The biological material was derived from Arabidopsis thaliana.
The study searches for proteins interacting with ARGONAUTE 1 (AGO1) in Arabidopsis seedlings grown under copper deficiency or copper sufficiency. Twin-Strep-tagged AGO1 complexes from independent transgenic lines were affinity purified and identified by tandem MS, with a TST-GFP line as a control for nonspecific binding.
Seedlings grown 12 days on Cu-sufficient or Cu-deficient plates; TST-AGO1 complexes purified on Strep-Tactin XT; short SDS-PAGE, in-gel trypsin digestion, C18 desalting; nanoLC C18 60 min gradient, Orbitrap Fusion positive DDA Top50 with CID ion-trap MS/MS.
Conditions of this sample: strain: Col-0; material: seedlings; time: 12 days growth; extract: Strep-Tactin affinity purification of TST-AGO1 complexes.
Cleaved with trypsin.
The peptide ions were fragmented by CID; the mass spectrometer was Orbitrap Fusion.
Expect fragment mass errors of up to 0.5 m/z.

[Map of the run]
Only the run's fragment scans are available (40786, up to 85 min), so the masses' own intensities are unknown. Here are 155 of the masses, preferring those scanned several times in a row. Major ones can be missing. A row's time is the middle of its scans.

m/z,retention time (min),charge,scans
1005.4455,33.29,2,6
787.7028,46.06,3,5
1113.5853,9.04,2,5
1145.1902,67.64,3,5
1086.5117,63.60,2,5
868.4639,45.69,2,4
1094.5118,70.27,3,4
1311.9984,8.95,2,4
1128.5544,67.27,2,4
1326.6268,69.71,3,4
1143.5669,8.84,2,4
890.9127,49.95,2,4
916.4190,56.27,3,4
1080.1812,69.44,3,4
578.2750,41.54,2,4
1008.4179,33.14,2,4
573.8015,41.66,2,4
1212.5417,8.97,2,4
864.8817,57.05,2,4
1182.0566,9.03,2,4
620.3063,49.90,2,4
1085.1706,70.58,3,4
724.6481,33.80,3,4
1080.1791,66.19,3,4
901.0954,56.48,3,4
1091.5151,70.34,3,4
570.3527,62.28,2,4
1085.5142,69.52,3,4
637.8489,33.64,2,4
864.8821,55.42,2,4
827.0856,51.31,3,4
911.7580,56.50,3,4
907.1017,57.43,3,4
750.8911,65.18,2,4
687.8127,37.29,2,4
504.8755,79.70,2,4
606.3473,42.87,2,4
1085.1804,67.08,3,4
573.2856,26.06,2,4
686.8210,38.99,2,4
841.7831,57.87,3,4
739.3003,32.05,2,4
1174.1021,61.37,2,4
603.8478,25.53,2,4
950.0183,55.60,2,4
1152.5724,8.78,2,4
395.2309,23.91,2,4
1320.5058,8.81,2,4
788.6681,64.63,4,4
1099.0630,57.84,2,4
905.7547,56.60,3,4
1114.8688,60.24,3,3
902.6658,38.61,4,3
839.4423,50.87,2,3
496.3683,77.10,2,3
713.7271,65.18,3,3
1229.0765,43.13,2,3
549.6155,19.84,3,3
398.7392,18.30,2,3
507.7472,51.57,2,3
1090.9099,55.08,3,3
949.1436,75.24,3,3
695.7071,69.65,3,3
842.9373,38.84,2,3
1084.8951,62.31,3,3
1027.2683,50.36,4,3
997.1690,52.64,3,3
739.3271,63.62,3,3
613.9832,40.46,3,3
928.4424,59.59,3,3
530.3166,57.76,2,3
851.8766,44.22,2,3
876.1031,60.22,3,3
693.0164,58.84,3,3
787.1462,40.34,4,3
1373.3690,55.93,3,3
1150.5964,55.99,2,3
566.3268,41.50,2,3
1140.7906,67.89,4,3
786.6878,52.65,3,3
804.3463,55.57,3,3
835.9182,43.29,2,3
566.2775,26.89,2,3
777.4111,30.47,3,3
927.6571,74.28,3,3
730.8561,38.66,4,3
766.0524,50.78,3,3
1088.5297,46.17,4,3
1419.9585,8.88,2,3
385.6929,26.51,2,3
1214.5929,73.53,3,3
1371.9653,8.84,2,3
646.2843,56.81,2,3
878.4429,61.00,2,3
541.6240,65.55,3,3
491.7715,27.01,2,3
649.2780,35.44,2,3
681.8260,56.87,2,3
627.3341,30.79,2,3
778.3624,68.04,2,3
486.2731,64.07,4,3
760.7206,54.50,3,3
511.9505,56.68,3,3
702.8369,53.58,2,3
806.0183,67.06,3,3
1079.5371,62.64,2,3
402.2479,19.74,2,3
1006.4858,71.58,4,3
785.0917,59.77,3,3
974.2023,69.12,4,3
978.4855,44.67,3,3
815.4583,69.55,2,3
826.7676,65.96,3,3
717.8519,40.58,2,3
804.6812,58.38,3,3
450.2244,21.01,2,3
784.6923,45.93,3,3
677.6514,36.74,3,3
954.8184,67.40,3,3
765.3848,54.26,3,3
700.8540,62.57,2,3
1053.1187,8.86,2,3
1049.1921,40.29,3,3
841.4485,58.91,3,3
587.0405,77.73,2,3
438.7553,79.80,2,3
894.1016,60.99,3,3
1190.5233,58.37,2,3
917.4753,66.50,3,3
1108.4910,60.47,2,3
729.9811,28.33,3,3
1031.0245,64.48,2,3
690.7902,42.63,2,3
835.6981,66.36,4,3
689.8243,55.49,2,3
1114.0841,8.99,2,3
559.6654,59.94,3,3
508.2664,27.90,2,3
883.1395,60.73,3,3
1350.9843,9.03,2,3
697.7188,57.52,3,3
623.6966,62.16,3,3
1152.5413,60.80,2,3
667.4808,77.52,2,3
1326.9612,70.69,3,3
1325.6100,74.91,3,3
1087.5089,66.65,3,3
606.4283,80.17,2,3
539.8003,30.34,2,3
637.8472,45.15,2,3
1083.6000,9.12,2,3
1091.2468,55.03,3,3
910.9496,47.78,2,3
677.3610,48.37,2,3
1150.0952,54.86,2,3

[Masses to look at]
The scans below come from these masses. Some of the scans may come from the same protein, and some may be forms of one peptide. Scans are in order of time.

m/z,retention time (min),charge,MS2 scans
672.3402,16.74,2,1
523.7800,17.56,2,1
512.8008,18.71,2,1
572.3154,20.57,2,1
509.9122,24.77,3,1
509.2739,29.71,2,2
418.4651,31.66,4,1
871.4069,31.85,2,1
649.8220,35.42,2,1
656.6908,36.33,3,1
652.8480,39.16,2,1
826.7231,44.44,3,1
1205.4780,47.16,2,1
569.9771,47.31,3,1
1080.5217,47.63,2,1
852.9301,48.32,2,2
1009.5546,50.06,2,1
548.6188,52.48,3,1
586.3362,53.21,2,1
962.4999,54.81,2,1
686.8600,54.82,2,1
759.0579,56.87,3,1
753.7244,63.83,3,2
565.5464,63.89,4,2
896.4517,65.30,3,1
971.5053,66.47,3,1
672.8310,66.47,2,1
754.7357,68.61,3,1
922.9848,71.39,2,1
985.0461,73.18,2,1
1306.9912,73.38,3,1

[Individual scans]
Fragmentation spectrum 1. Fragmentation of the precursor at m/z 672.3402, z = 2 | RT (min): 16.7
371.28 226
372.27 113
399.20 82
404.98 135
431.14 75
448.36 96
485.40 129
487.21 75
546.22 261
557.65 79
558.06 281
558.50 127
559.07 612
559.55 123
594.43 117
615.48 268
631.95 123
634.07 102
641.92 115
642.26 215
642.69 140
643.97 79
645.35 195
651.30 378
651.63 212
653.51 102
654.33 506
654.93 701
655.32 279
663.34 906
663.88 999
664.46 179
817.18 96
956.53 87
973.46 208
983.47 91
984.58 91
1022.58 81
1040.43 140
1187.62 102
Fragment assignments: 817.18: y7 | 973.46: y8 | 487.21: y8^2+ | 1187.62: y10 | 594.43: y10^2+ | 371.28: b3 | 983.47: b8 | 1040.43: b9 | 956.53: y8-NH3 | 1022.58: b9-H2O | 663.34: p-H2O^2+
Peptide: RVDRPETEGER
P(correct): 0.99

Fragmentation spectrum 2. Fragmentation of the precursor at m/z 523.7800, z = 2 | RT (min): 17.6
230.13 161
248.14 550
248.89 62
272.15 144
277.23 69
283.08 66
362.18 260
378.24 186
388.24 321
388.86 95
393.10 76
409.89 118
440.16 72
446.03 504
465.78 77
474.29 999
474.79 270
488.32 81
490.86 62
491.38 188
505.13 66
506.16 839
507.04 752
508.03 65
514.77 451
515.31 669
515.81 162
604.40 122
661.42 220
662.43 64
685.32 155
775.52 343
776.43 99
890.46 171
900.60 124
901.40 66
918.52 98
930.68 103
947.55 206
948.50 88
Fragment assignments: 362.18: y3 | 491.38: y4 | 604.40: y5 | 661.42: y6 | 775.52: y7 | 388.24: y7^2+ | 890.46: y8 | 446.03: y8^2+ | 947.55: y9 | 272.15: b3 | 685.32: b7 | 900.60: b9 | 474.29: y9^2+ or y4-NH3 | 514.77: p-H2O^2+ | 662.43: y6 isotope | 776.43: y7 isotope | 948.50: y9 isotope
Peptide: VGDNGLESKK
P(correct): 0.99

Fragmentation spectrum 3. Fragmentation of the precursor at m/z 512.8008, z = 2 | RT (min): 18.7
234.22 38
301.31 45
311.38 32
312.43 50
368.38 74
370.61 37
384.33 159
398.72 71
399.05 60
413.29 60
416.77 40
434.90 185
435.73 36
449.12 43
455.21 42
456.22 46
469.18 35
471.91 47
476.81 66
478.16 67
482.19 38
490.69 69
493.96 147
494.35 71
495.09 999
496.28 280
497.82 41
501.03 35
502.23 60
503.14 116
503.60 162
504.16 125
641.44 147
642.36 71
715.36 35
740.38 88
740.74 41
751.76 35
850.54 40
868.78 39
Fragment assignments: 413.29: y3 | 641.44: y5 | 740.38: y6 | 434.90: y7^2+ | 384.33: b4 | 494.35: y4-H2O | 504.16: p-H2O^2+ | 642.36: y5 isotope
Peptide: GVKVEVTHR
P(correct): 0.99

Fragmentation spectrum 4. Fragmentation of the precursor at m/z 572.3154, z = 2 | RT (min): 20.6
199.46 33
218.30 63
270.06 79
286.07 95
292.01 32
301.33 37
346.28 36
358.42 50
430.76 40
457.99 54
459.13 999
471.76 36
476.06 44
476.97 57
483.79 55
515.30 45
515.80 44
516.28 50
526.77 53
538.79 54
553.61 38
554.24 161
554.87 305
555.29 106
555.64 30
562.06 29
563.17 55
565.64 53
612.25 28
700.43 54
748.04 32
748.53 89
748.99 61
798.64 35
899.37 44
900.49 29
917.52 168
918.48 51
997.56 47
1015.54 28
Fragment assignments: 218.30: y2 | 346.28: y4 | 700.43: y7 | 430.76: y8^2+ | 917.52: y9 | 459.13: y9^2+ | 515.80: y10^2+ | 798.64: b7 | 997.56: b10 | 899.37: y9-H2O | 554.24: b5-H2O or y6-H2O | 918.48: y9 isotope
Peptide: LIGC(+57.02)KPEGAAK
P(correct): 0.99

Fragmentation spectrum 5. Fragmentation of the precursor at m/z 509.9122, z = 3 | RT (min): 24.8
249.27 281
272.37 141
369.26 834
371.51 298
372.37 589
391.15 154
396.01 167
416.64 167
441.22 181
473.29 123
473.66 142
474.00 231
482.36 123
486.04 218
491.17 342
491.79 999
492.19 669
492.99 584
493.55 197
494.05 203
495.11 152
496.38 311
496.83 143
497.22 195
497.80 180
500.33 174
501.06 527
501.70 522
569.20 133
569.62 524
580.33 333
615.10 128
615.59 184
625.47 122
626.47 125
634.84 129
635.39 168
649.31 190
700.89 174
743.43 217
Fragment assignments: 369.26: y3 | 249.27: y4^2+ | 625.47: y5 | 441.22: y7^2+ | 569.62: y9^2+ | 634.84: y10^2+ | 391.15: b4 | 580.33: b10^2+
Peptide: GAMMQQQQQQPPR
P(correct): 0.99

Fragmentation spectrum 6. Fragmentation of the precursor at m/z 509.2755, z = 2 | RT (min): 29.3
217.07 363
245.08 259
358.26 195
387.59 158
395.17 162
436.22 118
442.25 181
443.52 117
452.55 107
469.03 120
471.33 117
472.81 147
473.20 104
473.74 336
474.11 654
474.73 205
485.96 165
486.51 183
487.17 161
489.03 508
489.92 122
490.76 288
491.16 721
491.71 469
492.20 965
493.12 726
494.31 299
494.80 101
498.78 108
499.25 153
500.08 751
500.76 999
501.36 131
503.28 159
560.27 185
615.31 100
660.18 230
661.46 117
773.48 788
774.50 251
Fragment assignments: 660.18: y5 | 773.48: y6 | 245.08: b2 | 358.26: b3 | 615.31: b5 | 217.07: a2 | 500.08: p-H2O^2+ | 774.50: y6 isotope
Peptide: MLLQEQQK
P(correct): 0.98

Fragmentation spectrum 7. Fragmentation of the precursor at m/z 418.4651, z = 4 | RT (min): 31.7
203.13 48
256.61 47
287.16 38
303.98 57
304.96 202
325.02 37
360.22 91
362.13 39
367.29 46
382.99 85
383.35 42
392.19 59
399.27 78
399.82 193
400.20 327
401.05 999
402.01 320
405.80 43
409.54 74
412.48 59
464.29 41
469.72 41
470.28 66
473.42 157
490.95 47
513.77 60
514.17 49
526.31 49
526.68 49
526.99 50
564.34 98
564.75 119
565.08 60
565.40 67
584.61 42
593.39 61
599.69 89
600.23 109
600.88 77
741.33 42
Fragment assignments: no ion series assigned
Peptide: unknown

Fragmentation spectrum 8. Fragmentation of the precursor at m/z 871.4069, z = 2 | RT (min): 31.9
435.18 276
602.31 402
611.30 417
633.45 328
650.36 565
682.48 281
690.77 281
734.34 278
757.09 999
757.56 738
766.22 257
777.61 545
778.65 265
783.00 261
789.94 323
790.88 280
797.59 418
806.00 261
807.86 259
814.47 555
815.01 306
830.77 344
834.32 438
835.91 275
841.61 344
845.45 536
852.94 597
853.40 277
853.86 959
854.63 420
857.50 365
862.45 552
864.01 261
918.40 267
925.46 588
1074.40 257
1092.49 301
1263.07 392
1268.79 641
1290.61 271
Fragment assignments: 435.18: y4 | 650.36: y6 | 925.46: y8 | 1268.79: y12 | 602.31: b7 | 1092.49: b11 | 682.48: y13-H2O^2+ | 1290.61: b13-NH3 | 862.45: p-H2O^2+
Peptide: GSSELGASQFQTNSSNK
P(correct): 0.90

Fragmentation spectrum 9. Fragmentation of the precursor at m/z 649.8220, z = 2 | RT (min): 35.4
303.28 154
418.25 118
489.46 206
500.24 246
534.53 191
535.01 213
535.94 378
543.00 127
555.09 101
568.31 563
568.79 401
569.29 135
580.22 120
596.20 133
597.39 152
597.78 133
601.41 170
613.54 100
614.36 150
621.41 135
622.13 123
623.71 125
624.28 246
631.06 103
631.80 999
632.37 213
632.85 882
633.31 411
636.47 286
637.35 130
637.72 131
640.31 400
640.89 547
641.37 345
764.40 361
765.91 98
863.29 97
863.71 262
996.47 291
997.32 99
Fragment assignments: 303.28: y2 | 489.46: y4 | 636.47: y5 | 764.40: y6 | 863.71: y7 | 534.53: y9^2+ | 621.41: y10^2+ | 996.47: b9 | 418.25: y3 or b4-H2O | 640.89: p-H2O^2+ | 637.35: y5 isotope | 997.32: b9 isotope
Peptide: GC(+71.04)GFVQFADRK
P(correct): 0.90

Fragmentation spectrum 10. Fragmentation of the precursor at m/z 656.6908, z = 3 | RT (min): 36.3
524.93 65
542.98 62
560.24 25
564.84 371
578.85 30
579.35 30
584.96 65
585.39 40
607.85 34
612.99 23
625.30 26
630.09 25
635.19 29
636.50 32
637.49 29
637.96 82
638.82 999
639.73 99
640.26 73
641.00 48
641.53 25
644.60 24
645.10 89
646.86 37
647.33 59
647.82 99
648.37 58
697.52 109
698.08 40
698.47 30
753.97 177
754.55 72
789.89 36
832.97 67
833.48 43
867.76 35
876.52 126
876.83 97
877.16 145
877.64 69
Fragment assignments: 697.52: y12^2+ | 753.97: y13^2+ | 876.52: y16^2+
Peptide: SESSALNNVENVVKPRPK
P(correct): 0.90

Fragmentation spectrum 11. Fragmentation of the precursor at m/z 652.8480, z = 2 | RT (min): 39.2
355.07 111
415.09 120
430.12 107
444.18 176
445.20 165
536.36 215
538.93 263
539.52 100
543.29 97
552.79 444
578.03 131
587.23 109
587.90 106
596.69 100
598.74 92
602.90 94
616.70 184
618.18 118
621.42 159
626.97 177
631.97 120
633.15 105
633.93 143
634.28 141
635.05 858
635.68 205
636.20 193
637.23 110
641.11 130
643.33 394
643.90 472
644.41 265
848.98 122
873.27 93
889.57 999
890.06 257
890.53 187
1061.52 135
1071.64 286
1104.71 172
Fragment assignments: 889.57: y9 | 1104.71: y11 | 552.79: y11^2+ | 1061.52: b11 | 643.90: p-H2O^2+
Peptide: TVSQPGGSSFLPK
P(correct): 0.90

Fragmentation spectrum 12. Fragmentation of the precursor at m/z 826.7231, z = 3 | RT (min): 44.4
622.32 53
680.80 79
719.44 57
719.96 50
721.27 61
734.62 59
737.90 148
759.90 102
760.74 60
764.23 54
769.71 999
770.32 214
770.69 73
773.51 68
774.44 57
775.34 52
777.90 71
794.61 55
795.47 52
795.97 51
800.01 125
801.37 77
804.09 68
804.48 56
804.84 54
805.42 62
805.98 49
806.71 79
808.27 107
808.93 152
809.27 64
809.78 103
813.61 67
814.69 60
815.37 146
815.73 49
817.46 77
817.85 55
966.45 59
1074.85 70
Fragment assignments: 737.90: b14^2+
Peptide: LDLREDESSSGGLDAESVAESSPK
P(correct): 0.90

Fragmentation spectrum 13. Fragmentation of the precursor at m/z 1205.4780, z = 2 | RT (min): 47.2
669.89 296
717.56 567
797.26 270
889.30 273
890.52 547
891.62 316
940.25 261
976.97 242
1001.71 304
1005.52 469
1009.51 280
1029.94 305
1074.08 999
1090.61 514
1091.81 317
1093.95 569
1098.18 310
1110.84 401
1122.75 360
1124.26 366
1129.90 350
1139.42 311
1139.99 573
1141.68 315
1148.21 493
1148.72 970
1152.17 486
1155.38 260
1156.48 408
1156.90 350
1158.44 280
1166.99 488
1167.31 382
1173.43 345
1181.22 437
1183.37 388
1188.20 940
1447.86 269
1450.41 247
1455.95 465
Fragment assignments: 717.56: y5 | 889.30: y7 | 1447.86: y12
Peptide: (+42.01)-MDLMNDNSNNSQDGDHQNYR
P(correct): 0.60

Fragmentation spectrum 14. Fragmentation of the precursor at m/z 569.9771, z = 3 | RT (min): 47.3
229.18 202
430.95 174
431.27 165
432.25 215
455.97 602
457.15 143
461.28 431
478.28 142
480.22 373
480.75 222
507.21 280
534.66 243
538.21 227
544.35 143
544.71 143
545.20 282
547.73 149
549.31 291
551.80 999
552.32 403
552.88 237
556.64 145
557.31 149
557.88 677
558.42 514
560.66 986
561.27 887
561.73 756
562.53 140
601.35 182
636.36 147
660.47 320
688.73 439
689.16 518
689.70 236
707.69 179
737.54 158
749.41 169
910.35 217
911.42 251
Fragment assignments: 507.21: y4 | 749.41: y6 | 430.95: b8^2+ | 480.22: b9^2+ | 545.20: b10^2+ | 601.35: b11^2+
Peptide: HVIANPEVVELSLC(+57.02)K
P(correct): 0.90

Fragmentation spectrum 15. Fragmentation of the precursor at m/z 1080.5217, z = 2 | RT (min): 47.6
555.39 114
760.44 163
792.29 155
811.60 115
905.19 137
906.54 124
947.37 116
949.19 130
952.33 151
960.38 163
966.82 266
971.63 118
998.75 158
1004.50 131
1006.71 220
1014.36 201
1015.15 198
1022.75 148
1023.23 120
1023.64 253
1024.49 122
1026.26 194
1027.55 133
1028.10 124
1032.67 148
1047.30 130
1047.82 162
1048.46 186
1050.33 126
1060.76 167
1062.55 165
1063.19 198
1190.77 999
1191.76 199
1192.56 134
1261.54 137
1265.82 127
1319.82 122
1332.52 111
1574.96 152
Fragment assignments: 1006.71: y8 | 1190.77: y10 | 1319.82: y11 | 760.44: y13^2+ | 952.33: b9-H2O | 1191.76: y10 isotope
Peptide: SYGSMDSLEPSKLFAEKDR
P(correct): 0.60

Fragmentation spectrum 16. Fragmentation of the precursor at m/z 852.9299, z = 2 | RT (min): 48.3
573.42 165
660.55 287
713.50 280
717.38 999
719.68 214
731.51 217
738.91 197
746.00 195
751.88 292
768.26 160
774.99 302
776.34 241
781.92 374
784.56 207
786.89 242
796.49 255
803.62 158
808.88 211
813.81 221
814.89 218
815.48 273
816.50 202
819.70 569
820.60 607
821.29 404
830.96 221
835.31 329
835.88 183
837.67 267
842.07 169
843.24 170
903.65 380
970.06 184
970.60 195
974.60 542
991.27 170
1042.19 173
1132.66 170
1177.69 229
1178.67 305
Fragment assignments: 573.42: y5 | 660.55: y6 | 717.38: y7 | 903.65: y9 | 974.60: y10 | 746.00: y14^2+ | 731.51: b6 | 1132.66: b11 | 713.50: b6-H2O | 784.56: b7-H2O | 970.60: b9-H2O
Peptide: TIC(+57.02)DQLASVGSPVTEK
P(correct): 0.90

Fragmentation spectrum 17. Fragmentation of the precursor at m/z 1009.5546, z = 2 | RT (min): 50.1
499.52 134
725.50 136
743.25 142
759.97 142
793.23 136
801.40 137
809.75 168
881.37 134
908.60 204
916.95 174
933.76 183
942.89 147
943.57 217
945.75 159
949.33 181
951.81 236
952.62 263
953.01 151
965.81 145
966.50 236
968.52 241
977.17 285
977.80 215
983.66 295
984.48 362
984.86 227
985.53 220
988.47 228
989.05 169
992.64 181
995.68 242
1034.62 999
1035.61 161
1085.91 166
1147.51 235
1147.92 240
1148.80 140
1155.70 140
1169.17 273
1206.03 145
Fragment assignments: 1034.62: y9 | 1147.51: y10 | 759.97: y14^2+ | 809.75: y15^2+ | 984.48: b10 | 725.50: b8-H2O | 1035.61: y9 isotope
Peptide: ALSEVSGVKLPYNSIEGVR
P(correct): 0.90

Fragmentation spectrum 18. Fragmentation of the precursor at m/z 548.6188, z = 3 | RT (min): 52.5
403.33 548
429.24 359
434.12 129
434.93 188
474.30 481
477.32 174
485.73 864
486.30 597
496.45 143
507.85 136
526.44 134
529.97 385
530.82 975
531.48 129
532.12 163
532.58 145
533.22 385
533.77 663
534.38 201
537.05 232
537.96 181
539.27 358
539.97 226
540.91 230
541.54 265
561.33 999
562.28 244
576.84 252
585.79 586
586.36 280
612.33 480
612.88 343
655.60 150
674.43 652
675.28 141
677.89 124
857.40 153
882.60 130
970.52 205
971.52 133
Fragment assignments: 403.33: y3 | 474.30: y4 | 561.33: y5 | 674.43: y6 | 857.40: b8 | 429.24: b8^2+ | 970.52: b9 | 485.73: b9^2+ | 585.79: b11^2+ | 576.84: b11-H2O^2+ | 677.89: b13^2+ or y13-H2O^2+ | 562.28: y5 isotope | 675.28: y6 isotope | 971.52: b9 isotope
Peptide: DRNSPESAIISAIDR
P(correct): 0.99

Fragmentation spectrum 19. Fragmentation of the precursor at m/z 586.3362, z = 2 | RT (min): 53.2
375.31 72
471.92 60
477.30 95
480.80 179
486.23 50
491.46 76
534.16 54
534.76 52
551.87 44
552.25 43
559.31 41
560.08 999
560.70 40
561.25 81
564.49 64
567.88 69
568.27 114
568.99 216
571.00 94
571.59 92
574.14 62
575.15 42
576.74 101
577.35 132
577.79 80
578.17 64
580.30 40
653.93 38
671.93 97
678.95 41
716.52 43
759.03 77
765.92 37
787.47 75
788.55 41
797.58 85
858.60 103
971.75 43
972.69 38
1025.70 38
Fragment assignments: 375.31: y3 | 716.52: y6 | 787.47: y7 | 858.60: y8 | 971.75: y9 | 571.59: b6 | 797.58: b8 | 1025.70: b10 | 577.35: p-H2O^2+ | 788.55: y7 isotope
Peptide: AEIAADLLEVK
P(correct): 0.99

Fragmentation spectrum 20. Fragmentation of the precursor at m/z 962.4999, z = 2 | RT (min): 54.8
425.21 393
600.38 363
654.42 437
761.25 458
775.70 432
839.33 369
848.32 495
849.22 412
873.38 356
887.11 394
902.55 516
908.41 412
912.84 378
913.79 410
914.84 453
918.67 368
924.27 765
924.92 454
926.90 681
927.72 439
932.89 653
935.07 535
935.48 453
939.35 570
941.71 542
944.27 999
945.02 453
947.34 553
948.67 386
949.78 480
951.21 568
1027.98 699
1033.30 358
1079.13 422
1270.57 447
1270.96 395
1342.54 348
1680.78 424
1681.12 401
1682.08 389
Fragment assignments: 600.38: y5 | 912.84: y8 | 1270.57: y12 | 654.42: b5 | 1680.78: b15
Peptide: FVYLMGADDVNVDKIPK
P(correct): 0.90

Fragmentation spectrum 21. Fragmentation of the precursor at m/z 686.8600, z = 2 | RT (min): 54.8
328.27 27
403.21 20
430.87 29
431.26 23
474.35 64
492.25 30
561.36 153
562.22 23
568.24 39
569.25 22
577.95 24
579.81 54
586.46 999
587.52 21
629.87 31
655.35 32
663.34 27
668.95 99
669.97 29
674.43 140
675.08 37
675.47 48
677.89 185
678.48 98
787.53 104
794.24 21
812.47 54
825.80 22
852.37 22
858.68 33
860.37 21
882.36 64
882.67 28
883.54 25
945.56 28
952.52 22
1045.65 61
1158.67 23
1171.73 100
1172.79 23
Relative to scan 18, the neutral mass is about 271.13 Da lighter. Recurring here: that scan's y3, y4, y5 and y6.
Fragment assignments: 403.21: y3 | 474.35: y4 | 561.36: y5 | 674.43: y6 | 787.53: y7 | 858.68: y8 | 945.56: y9 | 1171.73: y11 | 586.46: y11^2+ | 629.87: y12^2+ | 812.47: b8 | 568.24: b6-H2O | 952.52: b10-H2O | 677.89: p-H2O^2+ | 562.22: y5 isotope | 1172.79: y11 isotope
Peptide: NSPESAIISAIDR
P(correct): 0.99

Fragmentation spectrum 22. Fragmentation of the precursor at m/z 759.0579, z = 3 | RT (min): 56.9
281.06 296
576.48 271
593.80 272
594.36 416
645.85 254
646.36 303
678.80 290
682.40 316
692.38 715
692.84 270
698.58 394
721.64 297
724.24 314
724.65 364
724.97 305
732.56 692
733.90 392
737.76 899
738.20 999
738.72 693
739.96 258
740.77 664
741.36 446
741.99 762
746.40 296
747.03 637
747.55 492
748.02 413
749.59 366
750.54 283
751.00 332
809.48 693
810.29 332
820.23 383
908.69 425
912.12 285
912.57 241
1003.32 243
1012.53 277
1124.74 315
Fragment assignments: 809.48: y7 | 908.69: y8 | 576.48: y10^2+ | 912.57: b9 | 1124.74: b11 | 733.90: b14^2+ | 682.40: b7 or y12^2+ | 810.29: y7 isotope
Peptide: SGNRAPVDDVIDKVVSM(+15.99)GFPR
P(correct): 0.90

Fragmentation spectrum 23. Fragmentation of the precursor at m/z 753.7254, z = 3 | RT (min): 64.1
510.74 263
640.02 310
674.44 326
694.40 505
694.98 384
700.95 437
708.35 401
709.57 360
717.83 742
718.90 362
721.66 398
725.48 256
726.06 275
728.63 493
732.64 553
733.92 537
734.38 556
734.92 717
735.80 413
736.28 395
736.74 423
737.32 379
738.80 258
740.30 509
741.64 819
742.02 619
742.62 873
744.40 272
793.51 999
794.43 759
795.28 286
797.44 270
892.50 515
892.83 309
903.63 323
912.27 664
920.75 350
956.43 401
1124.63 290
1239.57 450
Relative to scan 22, this peptide measures about 16.00 Da lighter. The peaks in common include that scan's b11 and b14^2+. Moved by the same mass: scan 22's y7 to 793.51, y8 to 892.50.
Fragment assignments: 694.40: y6 | 793.51: y7 | 892.50: y8 | 510.74: y9^2+ | 674.44: y12^2+ | 797.44: b8 | 1124.63: b11 | 1239.57: b12 | 734.38: b14^2+ | 892.83: b17^2+ | 912.27: b9 or b18-H2O^2+
Peptide: SGNRAPVDDVIDKVVSMGFPR
P(correct): 0.90

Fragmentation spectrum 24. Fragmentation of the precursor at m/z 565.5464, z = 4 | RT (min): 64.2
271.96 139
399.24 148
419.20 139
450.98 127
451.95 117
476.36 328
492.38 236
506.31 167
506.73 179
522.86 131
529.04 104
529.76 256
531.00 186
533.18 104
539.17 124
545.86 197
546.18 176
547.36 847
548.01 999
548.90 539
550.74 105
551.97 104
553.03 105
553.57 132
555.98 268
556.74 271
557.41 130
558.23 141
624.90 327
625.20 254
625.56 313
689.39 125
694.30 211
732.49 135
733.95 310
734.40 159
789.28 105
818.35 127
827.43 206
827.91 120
Fragment assignments: 271.96: y2 | 419.20: y3 | 476.36: y4 | 694.30: y6 | 624.90: y11^2+ | 789.28: y14^2+ | 399.24: b8^2+ | 506.31: b10^2+ | 733.95: b14^2+
Peptide: SGNRAPVDDVIDKVVSMGFPR
P(correct): 0.90

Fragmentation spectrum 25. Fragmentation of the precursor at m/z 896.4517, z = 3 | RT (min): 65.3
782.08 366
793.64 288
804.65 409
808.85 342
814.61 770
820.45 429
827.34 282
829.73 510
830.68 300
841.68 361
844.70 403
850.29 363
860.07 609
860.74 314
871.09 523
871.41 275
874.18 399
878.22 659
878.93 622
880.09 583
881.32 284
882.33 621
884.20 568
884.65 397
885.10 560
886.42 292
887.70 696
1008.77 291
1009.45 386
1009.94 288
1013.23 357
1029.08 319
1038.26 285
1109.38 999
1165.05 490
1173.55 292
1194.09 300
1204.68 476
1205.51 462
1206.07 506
Fragment assignments: 793.64: y7 | 1009.45: y17^2+ | 1173.55: y20^2+
Peptide: DILQTVQLNDYAKDNYAQ(+0.98)EFGIK
P(correct): 0.25
Other possibilities: DILQTVQLNDYAKDN(+0.98)YAQEFGIK [0.05]
The site of the modification is ambiguous.

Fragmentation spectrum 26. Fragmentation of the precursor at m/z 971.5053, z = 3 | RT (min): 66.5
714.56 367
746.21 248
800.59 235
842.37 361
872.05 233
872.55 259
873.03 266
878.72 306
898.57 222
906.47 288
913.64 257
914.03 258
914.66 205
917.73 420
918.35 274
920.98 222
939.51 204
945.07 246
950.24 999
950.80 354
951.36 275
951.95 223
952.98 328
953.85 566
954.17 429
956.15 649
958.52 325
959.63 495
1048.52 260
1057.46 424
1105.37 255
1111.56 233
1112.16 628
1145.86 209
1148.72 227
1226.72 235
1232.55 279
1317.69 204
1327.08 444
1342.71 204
Fragment assignments: no ion series assigned
Peptide: no peptide assigned

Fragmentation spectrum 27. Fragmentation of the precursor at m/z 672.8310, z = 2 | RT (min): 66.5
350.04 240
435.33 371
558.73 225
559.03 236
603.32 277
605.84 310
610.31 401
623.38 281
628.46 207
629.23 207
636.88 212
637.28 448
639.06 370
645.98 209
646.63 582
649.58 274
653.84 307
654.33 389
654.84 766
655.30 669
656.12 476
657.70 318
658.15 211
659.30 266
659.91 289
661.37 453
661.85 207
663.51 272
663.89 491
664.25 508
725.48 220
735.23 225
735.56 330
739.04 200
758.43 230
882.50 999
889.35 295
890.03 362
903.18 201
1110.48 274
Fragment assignments: 735.56: y6 | 882.50: y7 | 1110.48: y9 | 350.04: b3 | 610.31: b5 | 725.48: b6 | 603.32: y5-NH3 | 664.25: p-H2O^2+
Peptide: FSDLFDC(+57.02)LSLK
P(correct): 0.99

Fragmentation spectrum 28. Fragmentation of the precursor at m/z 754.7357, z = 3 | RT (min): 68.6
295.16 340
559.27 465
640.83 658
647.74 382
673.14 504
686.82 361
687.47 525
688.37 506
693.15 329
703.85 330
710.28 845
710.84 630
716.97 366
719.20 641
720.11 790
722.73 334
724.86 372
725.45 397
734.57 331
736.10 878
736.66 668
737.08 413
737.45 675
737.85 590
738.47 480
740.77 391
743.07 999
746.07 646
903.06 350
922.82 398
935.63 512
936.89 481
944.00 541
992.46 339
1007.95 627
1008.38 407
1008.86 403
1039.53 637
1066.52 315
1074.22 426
Fragment assignments: no ion series assigned
Peptide: unknown

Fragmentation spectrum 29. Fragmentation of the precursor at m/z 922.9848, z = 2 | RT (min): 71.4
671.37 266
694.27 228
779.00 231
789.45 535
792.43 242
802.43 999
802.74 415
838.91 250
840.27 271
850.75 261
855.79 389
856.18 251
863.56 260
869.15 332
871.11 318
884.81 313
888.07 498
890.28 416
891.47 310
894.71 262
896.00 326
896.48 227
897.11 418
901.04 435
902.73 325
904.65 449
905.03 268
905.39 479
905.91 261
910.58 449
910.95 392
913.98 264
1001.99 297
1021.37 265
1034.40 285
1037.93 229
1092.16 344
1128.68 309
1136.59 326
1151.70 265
Fragment assignments: 694.27: y6 | 789.45: y14^2+ | 838.91: y15^2+ | 1151.70: b11 | 913.98: p-H2O^2+
Peptide: APVDDVIDKVVSMGFPR
P(correct): 0.60

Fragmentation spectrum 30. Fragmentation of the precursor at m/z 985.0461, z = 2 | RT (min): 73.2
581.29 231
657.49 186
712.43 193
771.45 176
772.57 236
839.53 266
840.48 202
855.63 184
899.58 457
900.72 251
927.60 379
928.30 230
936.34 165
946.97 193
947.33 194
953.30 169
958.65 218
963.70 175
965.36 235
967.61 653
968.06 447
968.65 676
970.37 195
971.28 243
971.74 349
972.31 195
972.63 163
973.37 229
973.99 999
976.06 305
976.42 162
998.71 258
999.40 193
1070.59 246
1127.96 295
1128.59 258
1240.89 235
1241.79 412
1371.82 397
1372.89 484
Fragment assignments: 657.49: y6 | 771.45: y7 | 899.58: y8 | 998.71: y9 | 1127.96: y10 | 1240.89: y11 | 1371.82: y12 | 971.74: b8 | 1070.59: b9 | 581.29: b5-NH3 | 712.43: b6-NH3 | 976.06: p-H2O^2+ | 900.72: y8 isotope
Peptide: QLENIMLEVQNGVQLLK
P(correct): 0.90

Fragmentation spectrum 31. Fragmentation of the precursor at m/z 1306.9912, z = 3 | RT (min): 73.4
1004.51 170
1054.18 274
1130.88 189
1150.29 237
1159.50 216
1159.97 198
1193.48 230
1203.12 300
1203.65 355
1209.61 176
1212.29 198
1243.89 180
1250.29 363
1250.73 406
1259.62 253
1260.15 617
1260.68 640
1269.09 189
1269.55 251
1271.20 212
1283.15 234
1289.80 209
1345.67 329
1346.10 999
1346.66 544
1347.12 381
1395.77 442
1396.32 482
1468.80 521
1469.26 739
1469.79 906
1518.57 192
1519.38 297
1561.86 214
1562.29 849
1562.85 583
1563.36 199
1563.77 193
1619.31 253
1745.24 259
Fragment assignments: 1004.51: y17^2+ | 1054.18: y18^2+ | 1159.97: y20^2+ | 1203.65: y21^2+ | 1260.15: y22^2+ | 1346.10: y24^2+ | 1395.77: y25^2+ | 1469.26: y26^2+ | 1562.29: y28^2+ | 1619.31: y29^2+ | 1150.29: y31^3+ | 1250.29: y34^3+ | 1745.24: b32^2+ | 1561.86: y13-H2O | 1518.57: y27^2+ or b29-H2O^2+
Peptide: AVENGPDLSVFVGDLSPDVTDVLLHETFSDR(+0.98)YPSVK
P(correct): 0.25

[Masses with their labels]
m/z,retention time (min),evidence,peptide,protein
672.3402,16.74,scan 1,RVDRPETEGER,EIF4B2
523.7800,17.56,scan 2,VGDNGLESKK,AT5G14540 protein (B9DHK3)
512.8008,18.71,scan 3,GVKVEVTHR,AGO1 (or a close relative)
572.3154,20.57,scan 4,LIGC(+57.02)KPEGAAK,At1g14910
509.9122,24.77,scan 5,GAMMQQQQQQPPR,AT5G14540 protein (B9DHK3)
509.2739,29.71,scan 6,MLLQEQQK,NUP214
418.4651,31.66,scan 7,not assigned,-
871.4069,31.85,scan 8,GSSELGASQFQTNSSNK,WRKY4
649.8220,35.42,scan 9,GC(+71.04)GFVQFADRK,RBP47B
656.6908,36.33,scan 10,SESSALNNVENVVKPRPK,EIF4B2
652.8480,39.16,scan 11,TVSQPGGSSFLPK,NUP214
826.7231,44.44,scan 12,LDLREDESSSGGLDAESVAESSPK,PAH2
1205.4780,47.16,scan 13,(+42.01)-MDLMNDNSNNSQDGDHQNYR (uncertain),"AT5G14540 protein (B9DHK3), if the peptide is right"
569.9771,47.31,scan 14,HVIANPEVVELSLC(+57.02)K,PAH2
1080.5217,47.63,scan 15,SYGSMDSLEPSKLFAEKDR (uncertain),"AT5G14540 protein (B9DHK3), if the peptide is right"
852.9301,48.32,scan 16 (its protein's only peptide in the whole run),TIC(+57.02)DQLASVGSPVTEK,Putative retroelement pol polyprotein (Q9SLL4) (rests on one peptide)
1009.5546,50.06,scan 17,ALSEVSGVKLPYNSIEGVR,EMB1467
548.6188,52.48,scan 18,DRNSPESAIISAIDR,AT5G14540 protein (B9DHK3)
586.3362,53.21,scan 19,AEIAADLLEVK,PAH2
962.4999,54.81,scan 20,FVYLMGADDVNVDKIPK,EMB1467
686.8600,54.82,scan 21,NSPESAIISAIDR,AT5G14540 protein (B9DHK3)
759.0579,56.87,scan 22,SGNRAPVDDVIDKVVSM(+15.99)GFPR,AT5G14540 protein (B9DHK3)
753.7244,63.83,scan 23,SGNRAPVDDVIDKVVSMGFPR,AT5G14540 protein (B9DHK3)
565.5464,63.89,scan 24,SGNRAPVDDVIDKVVSMGFPR,AT5G14540 protein (B9DHK3)
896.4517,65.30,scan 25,DILQTVQLNDYAKDNYAQ(+0.98)EFGIK (only a guess),"AGO1, if the peptide is right"
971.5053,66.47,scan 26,not assigned,-
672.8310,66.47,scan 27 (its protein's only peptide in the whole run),FSDLFDC(+57.02)LSLK,Uncharacterized protein (A0A5S9XVP9) (rests on one peptide)
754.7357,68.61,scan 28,not assigned,-
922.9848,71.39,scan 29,APVDDVIDKVVSMGFPR (uncertain),"AT5G14540 protein (B9DHK3), if the peptide is right"
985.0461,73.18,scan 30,QLENIMLEVQNGVQLLK,AT5G14540 protein (B9DHK3)
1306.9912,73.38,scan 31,AVENGPDLSVFVGDLSPDVTDVLLHETFSDR(+0.98)YPSVK (only a guess),"RBP47B, if the peptide is right"

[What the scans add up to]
- Scans 1 and 10: 2 peptides of Eukaryotic translation initiation factor 4B2 (EIF4B2, Q9SAD7). These scans cover residues 345-362 and 394-404 of its 549 residues.
- Scans 2, 5, 18, 21, 22, 23, 24 and 30: 6 peptides of AT5G14540 protein (At5g14540, B9DHK3). These scans cover residues 38-47, 118-132, 186-202, 477-497 and 529-541 of its 547 residues. Scans 13, 15 and 29 may belong here too.
- Scans 6 and 11: 2 peptides of Nuclear pore complex protein NUP214 (NUP214, F4I1T7). These scans cover residues 1022-1029 and 1138-1150 of its 1819 residues.
- Scans 12, 14 and 19: 3 peptides of Phosphatidate phosphatase PAH2 (PAH2, Q9FMN2). These scans cover residues 174-184, 503-526 and 532-546 of its 930 residues.
- Scans 17 and 20: 2 peptides of NADH dehydrogenase [ubiquinone] iron-sulfur protein 1, mitochondrial (EMB1467, Q9FGI6). These scans cover residues 580-596 and 659-677 of its 748 residues.